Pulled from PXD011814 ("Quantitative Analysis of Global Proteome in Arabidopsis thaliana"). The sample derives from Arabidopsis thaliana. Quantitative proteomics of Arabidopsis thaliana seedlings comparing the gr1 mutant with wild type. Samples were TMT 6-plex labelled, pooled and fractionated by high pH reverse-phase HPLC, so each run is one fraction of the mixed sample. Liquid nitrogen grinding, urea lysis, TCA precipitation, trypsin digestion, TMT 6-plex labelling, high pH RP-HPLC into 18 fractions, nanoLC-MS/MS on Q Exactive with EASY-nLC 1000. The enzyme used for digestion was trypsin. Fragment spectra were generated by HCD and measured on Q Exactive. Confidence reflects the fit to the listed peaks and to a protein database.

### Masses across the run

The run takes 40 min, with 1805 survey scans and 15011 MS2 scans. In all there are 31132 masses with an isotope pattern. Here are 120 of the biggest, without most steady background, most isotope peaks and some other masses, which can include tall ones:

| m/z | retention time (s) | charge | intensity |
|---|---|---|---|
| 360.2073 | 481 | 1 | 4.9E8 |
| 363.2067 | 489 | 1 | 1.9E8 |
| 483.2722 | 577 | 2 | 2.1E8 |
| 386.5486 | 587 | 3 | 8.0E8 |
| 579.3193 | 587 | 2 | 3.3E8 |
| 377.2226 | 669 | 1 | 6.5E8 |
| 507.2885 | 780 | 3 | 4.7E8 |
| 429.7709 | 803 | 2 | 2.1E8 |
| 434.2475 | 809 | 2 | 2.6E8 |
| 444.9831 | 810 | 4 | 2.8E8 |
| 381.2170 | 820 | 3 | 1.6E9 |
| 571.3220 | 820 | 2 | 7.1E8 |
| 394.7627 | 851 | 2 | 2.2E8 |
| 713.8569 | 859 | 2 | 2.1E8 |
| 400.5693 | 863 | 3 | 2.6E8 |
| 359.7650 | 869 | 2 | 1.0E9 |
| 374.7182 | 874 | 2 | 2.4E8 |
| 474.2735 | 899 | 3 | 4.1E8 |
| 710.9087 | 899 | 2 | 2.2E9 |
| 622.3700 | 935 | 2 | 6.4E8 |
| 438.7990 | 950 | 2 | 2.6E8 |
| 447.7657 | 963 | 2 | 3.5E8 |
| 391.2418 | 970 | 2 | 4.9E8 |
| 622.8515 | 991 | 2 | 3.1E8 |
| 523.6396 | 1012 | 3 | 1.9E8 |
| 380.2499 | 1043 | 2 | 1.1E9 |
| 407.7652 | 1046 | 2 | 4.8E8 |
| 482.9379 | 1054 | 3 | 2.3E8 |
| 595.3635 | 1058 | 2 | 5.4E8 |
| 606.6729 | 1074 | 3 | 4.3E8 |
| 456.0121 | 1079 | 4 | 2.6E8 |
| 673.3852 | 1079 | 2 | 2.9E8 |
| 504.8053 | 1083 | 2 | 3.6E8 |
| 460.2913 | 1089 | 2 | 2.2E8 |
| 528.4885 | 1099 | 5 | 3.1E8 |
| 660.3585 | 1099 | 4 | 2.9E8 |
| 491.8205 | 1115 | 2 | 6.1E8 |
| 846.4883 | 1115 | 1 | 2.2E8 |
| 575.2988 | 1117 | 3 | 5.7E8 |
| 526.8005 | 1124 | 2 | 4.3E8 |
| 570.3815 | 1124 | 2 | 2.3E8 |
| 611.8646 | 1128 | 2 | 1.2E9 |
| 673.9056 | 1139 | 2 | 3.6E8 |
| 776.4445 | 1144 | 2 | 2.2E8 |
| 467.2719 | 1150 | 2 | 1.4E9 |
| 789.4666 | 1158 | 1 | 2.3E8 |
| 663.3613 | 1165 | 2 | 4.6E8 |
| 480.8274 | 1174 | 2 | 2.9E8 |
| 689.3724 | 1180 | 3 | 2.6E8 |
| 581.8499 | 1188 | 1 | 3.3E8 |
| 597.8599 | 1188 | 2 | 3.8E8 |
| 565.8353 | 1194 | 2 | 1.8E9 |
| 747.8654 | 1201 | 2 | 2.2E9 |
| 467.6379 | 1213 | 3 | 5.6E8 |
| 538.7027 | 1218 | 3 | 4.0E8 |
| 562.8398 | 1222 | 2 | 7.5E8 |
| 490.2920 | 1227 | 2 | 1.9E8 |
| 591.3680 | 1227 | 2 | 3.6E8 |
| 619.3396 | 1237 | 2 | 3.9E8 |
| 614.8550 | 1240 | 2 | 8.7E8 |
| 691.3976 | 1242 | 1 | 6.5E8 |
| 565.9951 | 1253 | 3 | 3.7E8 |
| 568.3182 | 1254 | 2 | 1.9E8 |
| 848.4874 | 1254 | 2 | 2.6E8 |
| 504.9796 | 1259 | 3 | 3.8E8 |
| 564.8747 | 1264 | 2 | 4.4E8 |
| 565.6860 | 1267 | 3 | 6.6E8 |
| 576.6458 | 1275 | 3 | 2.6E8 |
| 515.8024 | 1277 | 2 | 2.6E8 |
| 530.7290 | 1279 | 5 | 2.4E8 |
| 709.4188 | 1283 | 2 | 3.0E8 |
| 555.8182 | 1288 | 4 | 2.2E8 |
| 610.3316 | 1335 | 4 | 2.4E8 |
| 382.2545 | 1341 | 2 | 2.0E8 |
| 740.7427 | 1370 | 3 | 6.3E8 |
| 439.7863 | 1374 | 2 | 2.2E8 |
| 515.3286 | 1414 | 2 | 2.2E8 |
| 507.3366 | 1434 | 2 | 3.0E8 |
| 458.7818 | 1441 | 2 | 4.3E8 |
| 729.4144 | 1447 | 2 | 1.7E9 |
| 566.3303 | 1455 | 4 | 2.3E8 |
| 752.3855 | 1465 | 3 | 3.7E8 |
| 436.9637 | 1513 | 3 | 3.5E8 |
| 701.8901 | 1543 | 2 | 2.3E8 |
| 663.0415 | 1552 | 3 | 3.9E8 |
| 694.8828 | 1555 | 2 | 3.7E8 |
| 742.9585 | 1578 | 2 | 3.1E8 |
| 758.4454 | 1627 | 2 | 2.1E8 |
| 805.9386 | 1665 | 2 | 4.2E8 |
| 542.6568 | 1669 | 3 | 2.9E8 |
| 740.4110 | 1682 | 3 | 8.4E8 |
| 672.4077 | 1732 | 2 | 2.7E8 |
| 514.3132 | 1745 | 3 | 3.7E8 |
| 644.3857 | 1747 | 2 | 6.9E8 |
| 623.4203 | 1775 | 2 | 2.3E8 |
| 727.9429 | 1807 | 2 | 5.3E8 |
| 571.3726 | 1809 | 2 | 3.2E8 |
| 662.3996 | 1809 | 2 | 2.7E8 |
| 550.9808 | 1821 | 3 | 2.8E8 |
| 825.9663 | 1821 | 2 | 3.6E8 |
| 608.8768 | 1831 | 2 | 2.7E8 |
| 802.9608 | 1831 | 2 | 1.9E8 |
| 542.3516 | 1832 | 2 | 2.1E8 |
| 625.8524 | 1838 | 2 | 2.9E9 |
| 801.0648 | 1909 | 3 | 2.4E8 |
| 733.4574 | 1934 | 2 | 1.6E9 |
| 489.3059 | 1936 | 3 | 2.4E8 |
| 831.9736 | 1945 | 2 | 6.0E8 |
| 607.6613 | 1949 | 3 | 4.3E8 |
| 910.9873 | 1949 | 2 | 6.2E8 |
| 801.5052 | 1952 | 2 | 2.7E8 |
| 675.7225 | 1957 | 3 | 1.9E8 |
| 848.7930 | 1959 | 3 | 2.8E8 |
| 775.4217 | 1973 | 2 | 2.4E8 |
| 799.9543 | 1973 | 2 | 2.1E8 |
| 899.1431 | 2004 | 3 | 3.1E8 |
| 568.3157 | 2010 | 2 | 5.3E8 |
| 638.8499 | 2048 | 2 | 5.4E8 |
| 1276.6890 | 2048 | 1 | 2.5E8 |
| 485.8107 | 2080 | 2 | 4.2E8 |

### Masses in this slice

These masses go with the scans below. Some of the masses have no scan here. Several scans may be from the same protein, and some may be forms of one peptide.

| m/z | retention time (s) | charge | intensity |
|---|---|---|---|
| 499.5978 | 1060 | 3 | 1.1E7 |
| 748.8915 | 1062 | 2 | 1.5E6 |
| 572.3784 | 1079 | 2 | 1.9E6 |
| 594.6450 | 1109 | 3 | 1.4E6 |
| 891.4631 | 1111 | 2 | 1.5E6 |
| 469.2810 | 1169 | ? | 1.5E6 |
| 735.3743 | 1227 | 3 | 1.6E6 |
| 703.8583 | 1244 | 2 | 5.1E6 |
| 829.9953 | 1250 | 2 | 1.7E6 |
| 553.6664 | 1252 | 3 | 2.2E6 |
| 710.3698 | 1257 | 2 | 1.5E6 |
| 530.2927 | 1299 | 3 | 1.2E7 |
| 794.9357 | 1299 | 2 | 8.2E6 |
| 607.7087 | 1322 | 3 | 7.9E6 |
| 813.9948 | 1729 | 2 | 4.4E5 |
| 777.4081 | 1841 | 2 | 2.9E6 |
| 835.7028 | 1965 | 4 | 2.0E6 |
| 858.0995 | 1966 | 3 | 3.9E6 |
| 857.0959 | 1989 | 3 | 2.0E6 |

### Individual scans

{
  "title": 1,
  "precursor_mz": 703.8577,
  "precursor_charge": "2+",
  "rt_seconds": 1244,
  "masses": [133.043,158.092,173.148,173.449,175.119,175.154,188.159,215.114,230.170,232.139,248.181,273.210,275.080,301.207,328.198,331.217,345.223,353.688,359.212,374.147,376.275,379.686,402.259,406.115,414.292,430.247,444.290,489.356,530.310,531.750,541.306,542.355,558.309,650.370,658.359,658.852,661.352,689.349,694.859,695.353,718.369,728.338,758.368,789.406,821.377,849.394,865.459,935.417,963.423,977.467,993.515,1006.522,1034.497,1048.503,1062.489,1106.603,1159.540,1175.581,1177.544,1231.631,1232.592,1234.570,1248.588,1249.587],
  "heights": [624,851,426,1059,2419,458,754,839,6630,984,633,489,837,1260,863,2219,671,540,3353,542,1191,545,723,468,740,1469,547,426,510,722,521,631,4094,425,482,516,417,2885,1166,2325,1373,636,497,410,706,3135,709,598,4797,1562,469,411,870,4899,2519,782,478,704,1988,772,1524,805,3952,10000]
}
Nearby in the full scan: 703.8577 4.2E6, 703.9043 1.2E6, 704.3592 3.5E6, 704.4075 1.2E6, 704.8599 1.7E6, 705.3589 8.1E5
Peptide candidates:
* (tmt)-EAQMC(cam)NVLGR (0.99)
Peaks accounted for: imm. C(cam) (133.043) | y1-NH3 (158.092) | y1 (175.119) | y2-NH3 (215.114) | intact tag (230.170) | y2 (232.139) | internal-C(cam)N (275.080) | y3-NH3 (328.198) | a1 (331.217) | y3 (345.223) | b1 (359.212) | internal-C(cam)NV (374.147) | a2 (402.259) | b2 (430.247) | y4 (444.290) | a3 (530.310) | y5-NH3 (541.306) | b3 (558.309) | a4 (661.352) | b4 (689.349) | prec-H2O^2 (694.859) | prec-NH3^2 (695.353) | y6 (718.369) | b6 (963.423) | y8 (977.467) | a7 (1034.497) | y9 (1048.503) | b7 (1062.489) | b8 (1175.581) | b9 (1232.592)

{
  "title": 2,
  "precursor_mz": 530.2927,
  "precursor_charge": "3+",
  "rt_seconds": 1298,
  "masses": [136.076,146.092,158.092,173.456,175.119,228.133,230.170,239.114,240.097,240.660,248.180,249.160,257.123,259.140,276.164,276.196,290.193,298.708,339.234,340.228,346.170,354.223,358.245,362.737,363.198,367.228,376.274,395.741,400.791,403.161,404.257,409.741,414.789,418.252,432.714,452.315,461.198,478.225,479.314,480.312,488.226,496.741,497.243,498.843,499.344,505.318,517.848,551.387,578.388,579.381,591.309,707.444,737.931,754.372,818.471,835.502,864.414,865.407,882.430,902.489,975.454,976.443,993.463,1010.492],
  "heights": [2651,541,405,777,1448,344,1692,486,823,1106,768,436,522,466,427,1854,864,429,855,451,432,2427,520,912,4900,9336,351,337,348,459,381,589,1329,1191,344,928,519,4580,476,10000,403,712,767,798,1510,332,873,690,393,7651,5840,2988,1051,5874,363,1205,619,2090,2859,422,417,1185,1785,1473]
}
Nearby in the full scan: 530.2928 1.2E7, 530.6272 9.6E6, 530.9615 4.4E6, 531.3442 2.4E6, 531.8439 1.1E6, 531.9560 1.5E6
Peptide candidates:
* (tmt)-HLVQQYLDSTR (0.99)
Peaks accounted for: imm. Y (136.076) | y1-NH3 (158.092) | y1 (175.119) | internal-VQ (228.133) | intact tag (230.170) | b2^2 (240.660) | internal-QQ (257.123) | y2-NH3 (259.140) | y2 (276.164) | b3^2 (290.193) | a1 (339.234) | y3-NH3 (346.170) | b4^2 (354.223) | y3 (363.198) | b1 (367.228) | b5-NH3^2 (409.741) | b5^2 (418.252) | y7-H2O^2 (432.714) | a2 (452.315) | y4-NH3 (461.198) | y4 (478.225) | b2 (480.312) | y8-H2O^2 (496.741) | y8-H2O^2 M+1 (497.243) | a3 (551.387) | b3 (579.381) | y5 (591.309) | b4 (707.444) | y6 (754.372) | b5-NH3 (818.471) | b5 (835.502) | y7-H2O (864.414) | y7-NH3 (865.407) | y7 (882.430) | y8-NH3 (993.463) | y8 (1010.492)

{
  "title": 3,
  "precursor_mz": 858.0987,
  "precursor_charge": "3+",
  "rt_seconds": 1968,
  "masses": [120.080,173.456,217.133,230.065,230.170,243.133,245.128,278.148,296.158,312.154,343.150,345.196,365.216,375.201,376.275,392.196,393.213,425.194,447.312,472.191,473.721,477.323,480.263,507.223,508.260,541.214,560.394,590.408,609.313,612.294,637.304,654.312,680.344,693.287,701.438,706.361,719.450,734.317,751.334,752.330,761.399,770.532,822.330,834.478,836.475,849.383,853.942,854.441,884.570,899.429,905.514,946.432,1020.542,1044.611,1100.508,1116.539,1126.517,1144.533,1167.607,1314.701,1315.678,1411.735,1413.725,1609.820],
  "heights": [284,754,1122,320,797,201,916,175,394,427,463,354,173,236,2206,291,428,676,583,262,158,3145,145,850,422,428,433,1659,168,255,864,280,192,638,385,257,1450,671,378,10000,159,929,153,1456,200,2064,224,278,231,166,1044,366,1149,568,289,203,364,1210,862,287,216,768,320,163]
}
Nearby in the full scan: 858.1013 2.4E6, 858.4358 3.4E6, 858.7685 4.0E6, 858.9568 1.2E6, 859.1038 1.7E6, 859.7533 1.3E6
Peptide candidates:
* (tmt)-DYEDPPPTPFFDAEELTK(tmt) selected as M+3 (0.99)
Peaks accounted for: imm. F (120.080) | internal-PF-CO (217.133) | intact tag (230.170) | internal-EL (243.133) | internal-PF (245.128) | internal-PPT-H2O (278.148) | internal-PPT (296.158) | b1 (345.196) | y1 (376.275) | internal-PFF (392.196) | internal-PPPT (393.213) | y2 (477.323) | a2 (480.263) | internal-PFFD (507.223) | b2 (508.260) | y3 (590.408) | a3 (609.313) | b3 (637.304) | y4-H2O (701.438) | y4 (719.450) | b4-H2O (734.317) | b4 (752.330) | b5 (849.383) | b6 (946.432) | a8 (1116.539) | b8-H2O (1126.517) | b8 (1144.533)

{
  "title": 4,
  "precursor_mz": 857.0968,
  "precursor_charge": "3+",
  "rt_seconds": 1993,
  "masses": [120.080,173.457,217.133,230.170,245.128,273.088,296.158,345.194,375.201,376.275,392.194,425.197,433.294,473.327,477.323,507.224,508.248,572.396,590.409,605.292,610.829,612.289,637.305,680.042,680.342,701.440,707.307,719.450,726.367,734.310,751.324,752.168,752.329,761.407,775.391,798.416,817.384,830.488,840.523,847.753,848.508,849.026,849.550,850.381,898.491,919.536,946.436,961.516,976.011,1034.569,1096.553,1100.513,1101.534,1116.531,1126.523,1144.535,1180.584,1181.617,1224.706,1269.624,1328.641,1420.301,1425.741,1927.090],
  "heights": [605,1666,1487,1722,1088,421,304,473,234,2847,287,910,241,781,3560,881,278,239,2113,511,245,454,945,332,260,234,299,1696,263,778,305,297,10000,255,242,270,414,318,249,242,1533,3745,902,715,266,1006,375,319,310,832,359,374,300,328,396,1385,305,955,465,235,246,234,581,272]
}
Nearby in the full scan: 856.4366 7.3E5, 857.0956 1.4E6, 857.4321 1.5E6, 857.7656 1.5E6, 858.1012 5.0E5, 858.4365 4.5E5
Peptide candidates:
* (tmt)-DYEDPPPTPFFDAEELTK(tmt) (0.99)
Peaks accounted for: imm. F (120.080) | internal-PF-CO (217.133) | intact tag (230.170) | internal-PF (245.128) | internal-PPT (296.158) | b1 (345.194) | y1 (376.275) | internal-PFF (392.194) | y2 (477.323) | internal-PFFD (507.224) | y3-H2O (572.396) | y3 (590.409) | b3 (637.305) | y4-H2O (701.440) | internal-PFFDAE (707.307) | y4 (719.450) | b4-H2O (734.310) | b4 (752.329) | y5-H2O (830.488) | y5 (848.508) | y6 (919.536) | b6 (946.436) | y7 (1034.569) | b8-H2O (1126.523) | b8 (1144.535) | y8 (1181.617) | y10 (1425.741)

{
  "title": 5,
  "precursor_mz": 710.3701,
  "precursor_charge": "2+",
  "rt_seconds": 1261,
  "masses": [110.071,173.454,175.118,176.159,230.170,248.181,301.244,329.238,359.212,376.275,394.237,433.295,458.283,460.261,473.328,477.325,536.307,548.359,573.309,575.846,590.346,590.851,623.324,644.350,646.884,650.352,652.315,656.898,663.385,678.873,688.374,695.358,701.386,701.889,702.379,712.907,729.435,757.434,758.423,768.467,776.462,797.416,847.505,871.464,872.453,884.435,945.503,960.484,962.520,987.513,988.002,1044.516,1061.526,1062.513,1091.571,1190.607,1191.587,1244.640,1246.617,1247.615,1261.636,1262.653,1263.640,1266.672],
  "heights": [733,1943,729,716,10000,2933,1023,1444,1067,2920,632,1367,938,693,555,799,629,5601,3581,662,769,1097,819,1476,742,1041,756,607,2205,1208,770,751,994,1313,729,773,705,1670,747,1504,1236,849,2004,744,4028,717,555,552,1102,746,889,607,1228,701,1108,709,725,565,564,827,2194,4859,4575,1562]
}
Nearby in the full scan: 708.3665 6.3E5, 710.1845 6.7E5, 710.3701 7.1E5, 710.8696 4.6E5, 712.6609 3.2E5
Peptide candidates:
* (tmt)-ETYFNC(cam)K(tmt) (0.90)
Peaks accounted for: intact tag (230.170) | b1 (359.212) | y1 (376.275) | b2 (460.261) | y2 (536.307) | b3 (623.324) | y3 (650.352) | y4 (797.416) | b5 (884.435) | y5 (960.484) | y6-NH3 (1044.516) | y6 (1061.526)

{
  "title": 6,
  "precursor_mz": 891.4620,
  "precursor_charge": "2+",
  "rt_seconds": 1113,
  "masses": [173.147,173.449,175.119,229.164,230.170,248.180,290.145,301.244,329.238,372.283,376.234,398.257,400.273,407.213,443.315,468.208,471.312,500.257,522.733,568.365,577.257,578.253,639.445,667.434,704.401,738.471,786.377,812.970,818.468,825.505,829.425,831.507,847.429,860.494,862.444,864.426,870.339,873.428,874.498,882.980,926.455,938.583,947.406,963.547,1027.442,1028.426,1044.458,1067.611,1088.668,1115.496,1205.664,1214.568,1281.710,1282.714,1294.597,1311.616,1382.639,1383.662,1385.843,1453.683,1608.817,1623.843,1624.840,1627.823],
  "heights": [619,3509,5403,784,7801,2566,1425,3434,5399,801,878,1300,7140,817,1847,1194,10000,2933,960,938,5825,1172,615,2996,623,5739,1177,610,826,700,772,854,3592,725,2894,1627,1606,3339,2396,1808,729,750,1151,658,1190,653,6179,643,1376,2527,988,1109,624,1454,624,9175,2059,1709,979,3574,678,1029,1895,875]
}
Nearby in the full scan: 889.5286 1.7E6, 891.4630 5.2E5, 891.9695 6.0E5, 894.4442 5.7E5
Peptide candidates:
* (tmt)-VAAPVAPPSADSAEDR (0.99)
Peaks accounted for: y1 (175.119) | intact tag (230.170) | y2 (290.145) | a1 (301.244) | b1 (329.238) | a2 (372.283) | b2 (400.273) | a3 (443.315) | internal-PPSAD (468.208) | b3 (471.312) | y10^2 (522.733) | b4 (568.365) | y5 (577.257) | b5 (667.434) | b6 (738.471) | y9 (947.406) | y10 (1044.458) | y11 (1115.496) | b11 (1205.664) | y12 (1214.568) | y13-NH3 (1294.597) | y13 (1311.616) | y15 (1453.683)

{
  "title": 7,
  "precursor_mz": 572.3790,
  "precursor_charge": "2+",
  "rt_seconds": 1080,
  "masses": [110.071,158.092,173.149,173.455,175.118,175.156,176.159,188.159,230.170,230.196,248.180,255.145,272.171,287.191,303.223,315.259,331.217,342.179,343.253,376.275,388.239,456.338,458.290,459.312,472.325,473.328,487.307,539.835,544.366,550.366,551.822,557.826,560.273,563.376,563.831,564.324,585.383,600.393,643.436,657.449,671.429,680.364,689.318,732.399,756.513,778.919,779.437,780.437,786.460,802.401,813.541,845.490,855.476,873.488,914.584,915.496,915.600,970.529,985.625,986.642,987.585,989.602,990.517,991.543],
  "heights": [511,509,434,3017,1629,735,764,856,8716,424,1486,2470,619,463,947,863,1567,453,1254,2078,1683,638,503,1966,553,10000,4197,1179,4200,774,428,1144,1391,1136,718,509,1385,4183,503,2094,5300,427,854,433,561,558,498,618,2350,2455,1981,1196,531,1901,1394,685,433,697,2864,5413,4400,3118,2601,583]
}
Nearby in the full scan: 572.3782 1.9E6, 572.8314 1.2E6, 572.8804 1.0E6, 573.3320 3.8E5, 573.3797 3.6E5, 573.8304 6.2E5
Peptide candidates:
* (tmt)-TGVIAPK(tmt) (0.99)
Peaks accounted for: intact tag (230.170) | a1 (303.223) | b1 (331.217) | y1 (376.275) | b2 (388.239) | a3 (459.312) | y2 (473.328) | b3 (487.307) | y3 (544.366) | prec-H2O^2 (563.376) | b4 (600.393) | a5 (643.436) | y4 (657.449) | b5 (671.429) | y5 (756.513) | y6 (813.541)

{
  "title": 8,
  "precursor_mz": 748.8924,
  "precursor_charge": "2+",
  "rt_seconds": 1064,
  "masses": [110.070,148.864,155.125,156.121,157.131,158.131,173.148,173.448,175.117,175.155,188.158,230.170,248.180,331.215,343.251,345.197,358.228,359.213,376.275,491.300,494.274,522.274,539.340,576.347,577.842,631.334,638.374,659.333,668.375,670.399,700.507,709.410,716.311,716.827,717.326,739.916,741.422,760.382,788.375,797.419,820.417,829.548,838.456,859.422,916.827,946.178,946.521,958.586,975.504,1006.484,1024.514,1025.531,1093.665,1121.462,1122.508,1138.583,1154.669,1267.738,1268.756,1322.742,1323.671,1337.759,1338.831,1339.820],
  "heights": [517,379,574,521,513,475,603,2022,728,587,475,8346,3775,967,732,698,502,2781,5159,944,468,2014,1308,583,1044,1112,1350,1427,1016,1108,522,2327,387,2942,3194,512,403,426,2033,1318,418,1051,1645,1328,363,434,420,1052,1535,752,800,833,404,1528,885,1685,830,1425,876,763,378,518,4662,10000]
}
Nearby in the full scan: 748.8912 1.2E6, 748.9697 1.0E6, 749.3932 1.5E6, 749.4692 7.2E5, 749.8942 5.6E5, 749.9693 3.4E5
Peptide candidates:
* (tmt)-EYHEAFDK(tmt) (0.99)
Peaks accounted for: imm. H (110.070) | intact tag (230.170) | a1 (331.215) | b1 (359.213) | y1 (376.275) | y2 (491.300) | a2 (494.274) | b2 (522.274) | a3 (631.334) | y3 (638.374) | b3 (659.333) | y4 (709.410) | a4 (760.382) | b4 (788.375) | y5 (838.456) | b5 (859.422) | y6 (975.504) | b6 (1006.484) | y7 (1138.583)

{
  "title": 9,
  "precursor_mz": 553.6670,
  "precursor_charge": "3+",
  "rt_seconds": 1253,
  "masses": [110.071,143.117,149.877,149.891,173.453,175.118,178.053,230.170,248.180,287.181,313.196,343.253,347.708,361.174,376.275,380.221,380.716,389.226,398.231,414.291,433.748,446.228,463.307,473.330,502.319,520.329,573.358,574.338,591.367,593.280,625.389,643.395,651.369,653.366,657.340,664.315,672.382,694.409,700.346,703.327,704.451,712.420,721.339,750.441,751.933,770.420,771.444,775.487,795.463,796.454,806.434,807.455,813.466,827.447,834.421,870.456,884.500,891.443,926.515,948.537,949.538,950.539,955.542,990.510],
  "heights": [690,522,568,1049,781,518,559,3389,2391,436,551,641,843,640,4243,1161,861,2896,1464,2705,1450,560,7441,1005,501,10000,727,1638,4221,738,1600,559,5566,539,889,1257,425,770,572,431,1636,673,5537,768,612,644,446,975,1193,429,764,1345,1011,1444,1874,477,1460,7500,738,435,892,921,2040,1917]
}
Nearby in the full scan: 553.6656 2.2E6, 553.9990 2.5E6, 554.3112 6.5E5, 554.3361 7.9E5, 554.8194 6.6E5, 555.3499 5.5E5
Peptide candidates:
* (tmt)-LAPNSTAALQSK(tmt) (0.99)
Peaks accounted for: intact tag (230.170) | y3-H2O^2 (287.181) | b1 (343.253) | y1 (376.275) | b2 (414.291) | y2 (463.307) | y3-H2O (573.358) | y3-NH3 (574.338) | y3 (591.367) | b4 (625.389) | b5-H2O (694.409) | y4 (704.451) | b5 (712.420) | y5 (775.487) | b6-H2O (795.463) | b6 (813.466) | b7 (884.500) | b8 (955.542)

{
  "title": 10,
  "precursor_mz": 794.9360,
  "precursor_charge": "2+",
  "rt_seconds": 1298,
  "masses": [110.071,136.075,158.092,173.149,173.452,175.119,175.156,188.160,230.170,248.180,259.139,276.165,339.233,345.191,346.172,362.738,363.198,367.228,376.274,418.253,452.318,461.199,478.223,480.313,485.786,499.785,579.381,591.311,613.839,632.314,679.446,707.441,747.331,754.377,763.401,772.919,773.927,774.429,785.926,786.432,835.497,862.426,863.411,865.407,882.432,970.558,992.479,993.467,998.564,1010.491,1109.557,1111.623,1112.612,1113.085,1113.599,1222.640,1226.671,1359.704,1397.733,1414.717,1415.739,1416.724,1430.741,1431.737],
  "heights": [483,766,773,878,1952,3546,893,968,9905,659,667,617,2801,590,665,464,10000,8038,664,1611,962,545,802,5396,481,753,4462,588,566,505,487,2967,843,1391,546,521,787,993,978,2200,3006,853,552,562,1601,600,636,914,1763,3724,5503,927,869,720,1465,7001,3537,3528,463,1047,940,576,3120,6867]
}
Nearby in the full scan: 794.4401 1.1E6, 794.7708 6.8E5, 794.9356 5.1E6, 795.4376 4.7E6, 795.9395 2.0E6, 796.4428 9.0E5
Same neutral mass as scan 2, in a different charge state and at about the same time. The peaks in common include scan 2's y1, y2, y3, y4, y5, y6, y7 and y8.
Peptide candidates:
* (tmt)-HLVQQYLDSTR (0.99)
Peaks accounted for: imm. H (110.071) | imm. Y (136.075) | y1-NH3 (158.092) | y1 (175.119) | intact tag (230.170) | y2-NH3 (259.139) | y2 (276.165) | a1 (339.233) | y3-H2O (345.191) | y3-NH3 (346.172) | y3 (363.198) | b1 (367.228) | b5^2 (418.253) | a2 (452.318) | y4-NH3 (461.199) | y4 (478.223) | b2 (480.313) | b6^2 (499.785) | b3 (579.381) | y5 (591.311) | b8^2 (613.839) | a4 (679.446) | b4 (707.441) | y6 (754.377) | prec-H2O^2 (785.926) | b5 (835.497) | y7-NH3 (865.407) | y7 (882.432) | y8-H2O (992.479) | y8-NH3 (993.467) | b6 (998.564) | y8 (1010.491) | y9 (1109.557) | y10 (1222.640) | b8 (1226.671) | b10-NH3 (1397.733)

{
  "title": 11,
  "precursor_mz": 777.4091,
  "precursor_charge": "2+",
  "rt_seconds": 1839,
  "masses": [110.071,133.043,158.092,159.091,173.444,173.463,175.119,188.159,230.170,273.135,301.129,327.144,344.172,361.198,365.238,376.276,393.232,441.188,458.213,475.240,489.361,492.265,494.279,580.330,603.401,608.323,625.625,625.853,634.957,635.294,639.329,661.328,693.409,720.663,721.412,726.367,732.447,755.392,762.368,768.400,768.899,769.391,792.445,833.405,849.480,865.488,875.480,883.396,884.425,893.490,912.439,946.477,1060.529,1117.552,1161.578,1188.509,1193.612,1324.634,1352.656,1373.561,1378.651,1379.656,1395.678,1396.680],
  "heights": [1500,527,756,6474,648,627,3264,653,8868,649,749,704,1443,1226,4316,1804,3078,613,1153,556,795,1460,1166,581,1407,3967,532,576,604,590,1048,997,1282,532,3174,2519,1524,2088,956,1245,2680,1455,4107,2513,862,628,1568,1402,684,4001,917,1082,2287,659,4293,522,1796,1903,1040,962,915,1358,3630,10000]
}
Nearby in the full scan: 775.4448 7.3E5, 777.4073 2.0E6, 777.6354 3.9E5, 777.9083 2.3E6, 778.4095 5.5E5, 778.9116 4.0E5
Peptide candidates:
* (tmt)-YTNLATWNWR (0.99)
Peaks accounted for: y1-NH3 (158.092) | imm. W (159.091) | y1 (175.119) | intact tag (230.170) | internal-WN-CO (273.135) | internal-WN (301.129) | y2-NH3 (344.172) | y2 (361.198) | a1 (365.238) | b1 (393.232) | y3-NH3 (458.213) | y3 (475.240) | b2 (494.279) | a3 (580.330) | b3 (608.323) | a4 (693.409) | b4 (721.412) | y5 (762.368) | prec-H2O^2 (768.400) | prec-NH3^2 (768.899) | b5 (792.445) | y6 (833.405) | b6-H2O (875.480) | b6 (893.490) | y8 (1060.529) | y9 (1161.578) | b8 (1193.612)

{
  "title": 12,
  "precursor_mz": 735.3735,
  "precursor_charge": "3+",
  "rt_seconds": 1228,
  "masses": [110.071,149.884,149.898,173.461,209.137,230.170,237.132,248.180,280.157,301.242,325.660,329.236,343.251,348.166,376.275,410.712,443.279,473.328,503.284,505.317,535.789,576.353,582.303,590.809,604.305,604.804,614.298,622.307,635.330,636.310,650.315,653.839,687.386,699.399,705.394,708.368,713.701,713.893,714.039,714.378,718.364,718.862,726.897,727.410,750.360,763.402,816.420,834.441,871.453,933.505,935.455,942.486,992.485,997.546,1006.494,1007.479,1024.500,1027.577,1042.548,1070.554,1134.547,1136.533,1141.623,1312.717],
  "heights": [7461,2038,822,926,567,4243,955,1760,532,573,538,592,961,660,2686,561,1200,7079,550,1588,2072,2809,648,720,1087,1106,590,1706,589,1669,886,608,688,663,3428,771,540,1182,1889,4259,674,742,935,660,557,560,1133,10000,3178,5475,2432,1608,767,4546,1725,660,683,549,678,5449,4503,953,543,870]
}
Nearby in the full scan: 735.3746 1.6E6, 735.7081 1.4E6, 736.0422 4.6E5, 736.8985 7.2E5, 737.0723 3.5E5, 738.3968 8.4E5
Peptide candidates:
* (tmt)-IC(cam)M(ox)LGDAQHVEEAEK(tmt) (0.99)
Peaks accounted for: imm. H (110.071) | internal-HV-CO (209.137) | intact tag (230.170) | internal-HV (237.132) | b1 (343.251) | y1 (376.275) | b2 (503.284) | y2 (505.317) | y7^2 (535.789) | y3 (576.353) | y8-H2O^2 (590.809) | y9^2 (635.330) | b9^2 (636.310) | b3 (650.315) | y4-H2O (687.386) | y4 (705.394) | prec-CH4SO^3 (714.039) | prec-CH4SO^3 M+1 (714.378) | b11^2 (750.360) | b4 (763.402) | y5-H2O (816.420) | y5 (834.441) | b6-CH4SO (871.453) | y6 (933.505) | b6 (935.455) | b7-CH4SO (942.486) | b7 (1006.494) | y7 (1070.554) | b8 (1134.547)

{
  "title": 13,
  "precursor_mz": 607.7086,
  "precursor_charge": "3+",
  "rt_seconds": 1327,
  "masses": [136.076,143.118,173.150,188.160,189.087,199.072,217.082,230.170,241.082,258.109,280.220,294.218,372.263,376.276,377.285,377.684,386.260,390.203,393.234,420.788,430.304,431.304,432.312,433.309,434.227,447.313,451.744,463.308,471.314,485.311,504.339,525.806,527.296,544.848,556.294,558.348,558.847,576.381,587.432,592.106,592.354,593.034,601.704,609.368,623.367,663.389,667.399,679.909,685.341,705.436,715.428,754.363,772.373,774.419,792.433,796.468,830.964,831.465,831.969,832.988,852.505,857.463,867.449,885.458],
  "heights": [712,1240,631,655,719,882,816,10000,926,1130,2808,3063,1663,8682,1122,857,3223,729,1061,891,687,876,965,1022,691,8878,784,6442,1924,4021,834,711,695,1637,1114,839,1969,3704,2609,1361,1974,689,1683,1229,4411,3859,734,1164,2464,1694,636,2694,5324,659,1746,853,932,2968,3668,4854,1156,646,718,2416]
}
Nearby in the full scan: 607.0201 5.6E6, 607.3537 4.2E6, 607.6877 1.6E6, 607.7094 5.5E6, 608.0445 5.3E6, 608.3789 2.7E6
Peptide candidates:
* (tmt)-K(tmt)PSPTFELSK(tmt) (0.99)
Peaks accounted for: intact tag (230.170) | b1^2 (294.218) | y1 (376.276) | b3^2 (386.260) | internal-FEL (390.203) | y2 (463.308) | b5^2 (485.311) | y7^2 (525.806) | b6^2 (558.847) | b1 (587.432) | prec-H2O^3 (601.704) | b7^2 (623.367) | b8^2 (679.909) | y4 (705.436) | y5 (852.505)

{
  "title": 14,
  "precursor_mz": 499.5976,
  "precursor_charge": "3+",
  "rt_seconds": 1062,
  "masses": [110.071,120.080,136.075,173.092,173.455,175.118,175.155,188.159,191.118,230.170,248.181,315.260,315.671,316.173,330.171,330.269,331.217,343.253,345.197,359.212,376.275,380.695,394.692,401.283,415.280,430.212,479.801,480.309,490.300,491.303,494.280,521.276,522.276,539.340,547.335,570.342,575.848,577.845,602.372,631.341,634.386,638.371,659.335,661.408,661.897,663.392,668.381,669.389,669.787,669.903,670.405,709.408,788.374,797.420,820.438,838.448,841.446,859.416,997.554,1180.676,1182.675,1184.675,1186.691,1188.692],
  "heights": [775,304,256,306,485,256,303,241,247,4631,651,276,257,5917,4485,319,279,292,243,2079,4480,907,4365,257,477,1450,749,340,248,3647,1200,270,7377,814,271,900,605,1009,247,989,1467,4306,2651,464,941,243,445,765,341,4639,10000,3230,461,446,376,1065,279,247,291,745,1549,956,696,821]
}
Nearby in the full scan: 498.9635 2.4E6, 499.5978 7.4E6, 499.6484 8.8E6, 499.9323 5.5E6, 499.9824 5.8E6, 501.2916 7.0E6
The same neutral mass as scan 8, at another charge and at about the same time. Recurring here: that scan's b3, b4, b5, y1, y2, y3, y4 and y5.
Peptide candidates:
* (tmt)-EYHEAFDK(tmt) (0.99)
Peaks accounted for: imm. H (110.071) | imm. F (120.080) | imm. Y (136.075) | intact tag (230.170) | b3^2 (330.171) | a1 (331.217) | b1 (359.212) | y1 (376.275) | b4^2 (394.692) | b5^2 (430.212) | y2 (491.303) | a2 (494.280) | b2 (522.276) | a3 (631.341) | y3 (638.371) | b3 (659.335) | y4 (709.408) | b4 (788.374) | y5-H2O (820.438) | y5 (838.448) | b5 (859.416)

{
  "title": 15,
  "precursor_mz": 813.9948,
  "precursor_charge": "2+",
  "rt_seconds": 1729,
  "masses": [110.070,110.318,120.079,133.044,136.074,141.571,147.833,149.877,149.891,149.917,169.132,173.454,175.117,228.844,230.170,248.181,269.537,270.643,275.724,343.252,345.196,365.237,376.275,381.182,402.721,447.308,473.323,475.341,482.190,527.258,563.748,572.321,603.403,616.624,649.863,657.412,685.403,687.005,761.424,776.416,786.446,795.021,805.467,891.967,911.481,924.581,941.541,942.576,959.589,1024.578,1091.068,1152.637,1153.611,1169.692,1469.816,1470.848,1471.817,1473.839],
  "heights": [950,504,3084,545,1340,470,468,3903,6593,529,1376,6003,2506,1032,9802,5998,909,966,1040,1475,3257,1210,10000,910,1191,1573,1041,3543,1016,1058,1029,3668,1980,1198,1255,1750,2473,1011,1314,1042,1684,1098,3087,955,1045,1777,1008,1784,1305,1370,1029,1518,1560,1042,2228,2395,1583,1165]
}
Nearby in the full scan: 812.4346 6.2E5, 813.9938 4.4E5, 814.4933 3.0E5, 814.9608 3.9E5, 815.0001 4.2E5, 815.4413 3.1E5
Peptide candidates:
* (tmt)-DLNLEPLQVK(tmt) (0.99)
Peaks accounted for: intact tag (230.170) | b1 (345.196) | y1 (376.275) | y2 (475.341) | b3 (572.321) | y3 (603.403) | a4 (657.412) | b4 (685.403) | prec-NH3^2 (805.467) | y6 (942.576) | b7 (1024.578) | b8 (1152.637) | y8 (1169.692)

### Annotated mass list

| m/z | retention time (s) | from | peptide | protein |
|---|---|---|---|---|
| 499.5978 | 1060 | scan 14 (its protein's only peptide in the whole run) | (tmt)-EYHEAFDK(tmt) | hypothetical protein (A0A178W824) (rests on one peptide) |
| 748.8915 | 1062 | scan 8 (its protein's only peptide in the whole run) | (tmt)-EYHEAFDK(tmt) | hypothetical protein (A0A178W824) (rests on one peptide) |
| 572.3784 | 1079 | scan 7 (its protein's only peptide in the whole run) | (tmt)-TGVIAPK(tmt) | UBP3 (or a close relative) (rests on one peptide) |
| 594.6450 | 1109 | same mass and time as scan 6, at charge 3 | (tmt)-VAAPVAPPSADSAEDR | FAD6 |
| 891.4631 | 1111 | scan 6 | (tmt)-VAAPVAPPSADSAEDR | FAD6 |
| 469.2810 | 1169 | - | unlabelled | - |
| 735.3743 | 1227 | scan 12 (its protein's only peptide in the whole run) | (tmt)-IC(cam)M(ox)LGDAQHVEEAEK(tmt) | RPL10AA (or a close relative) (rests on one peptide) |
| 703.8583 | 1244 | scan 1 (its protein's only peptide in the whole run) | (tmt)-EAQMC(cam)NVLGR | TMN9 (rests on one peptide) |
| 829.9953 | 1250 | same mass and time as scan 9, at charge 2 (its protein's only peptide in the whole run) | (tmt)-LAPNSTAALQSK(tmt) | PIN3 (rests on one peptide) |
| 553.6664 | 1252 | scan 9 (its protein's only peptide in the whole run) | (tmt)-LAPNSTAALQSK(tmt) | PIN3 (rests on one peptide) |
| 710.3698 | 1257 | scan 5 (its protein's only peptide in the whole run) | (tmt)-ETYFNC(cam)K(tmt) | hypothetical protein (A0A178W788) (rests on one peptide) |
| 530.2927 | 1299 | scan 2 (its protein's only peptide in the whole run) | (tmt)-HLVQQYLDSTR | At3g18410 (rests on one peptide) |
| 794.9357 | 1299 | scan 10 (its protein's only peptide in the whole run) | (tmt)-HLVQQYLDSTR | At3g18410 (rests on one peptide) |
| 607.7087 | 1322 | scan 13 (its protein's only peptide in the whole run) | (tmt)-K(tmt)PSPTFELSK(tmt) | ndhH (rests on one peptide) |
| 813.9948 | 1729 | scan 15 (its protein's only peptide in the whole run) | (tmt)-DLNLEPLQVK(tmt) | PDF2 (rests on one peptide) |
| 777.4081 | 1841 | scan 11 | (tmt)-YTNLATWNWR | FAD6 |
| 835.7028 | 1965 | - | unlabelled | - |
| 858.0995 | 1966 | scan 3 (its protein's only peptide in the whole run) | (tmt)-DYEDPPPTPFFDAEELTK(tmt) selected as M+3 | PIP2-3 (rests on one peptide) |
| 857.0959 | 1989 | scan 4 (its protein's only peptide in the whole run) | (tmt)-DYEDPPPTPFFDAEELTK(tmt) | PIP2-3 (rests on one peptide) |

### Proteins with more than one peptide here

- Scans 6 and 11: 2 peptides of Omega-6 fatty acid desaturase, chloroplastic (FAD6, P46312). These scans cover residues 70-85 and 395-404 of its 448 residues.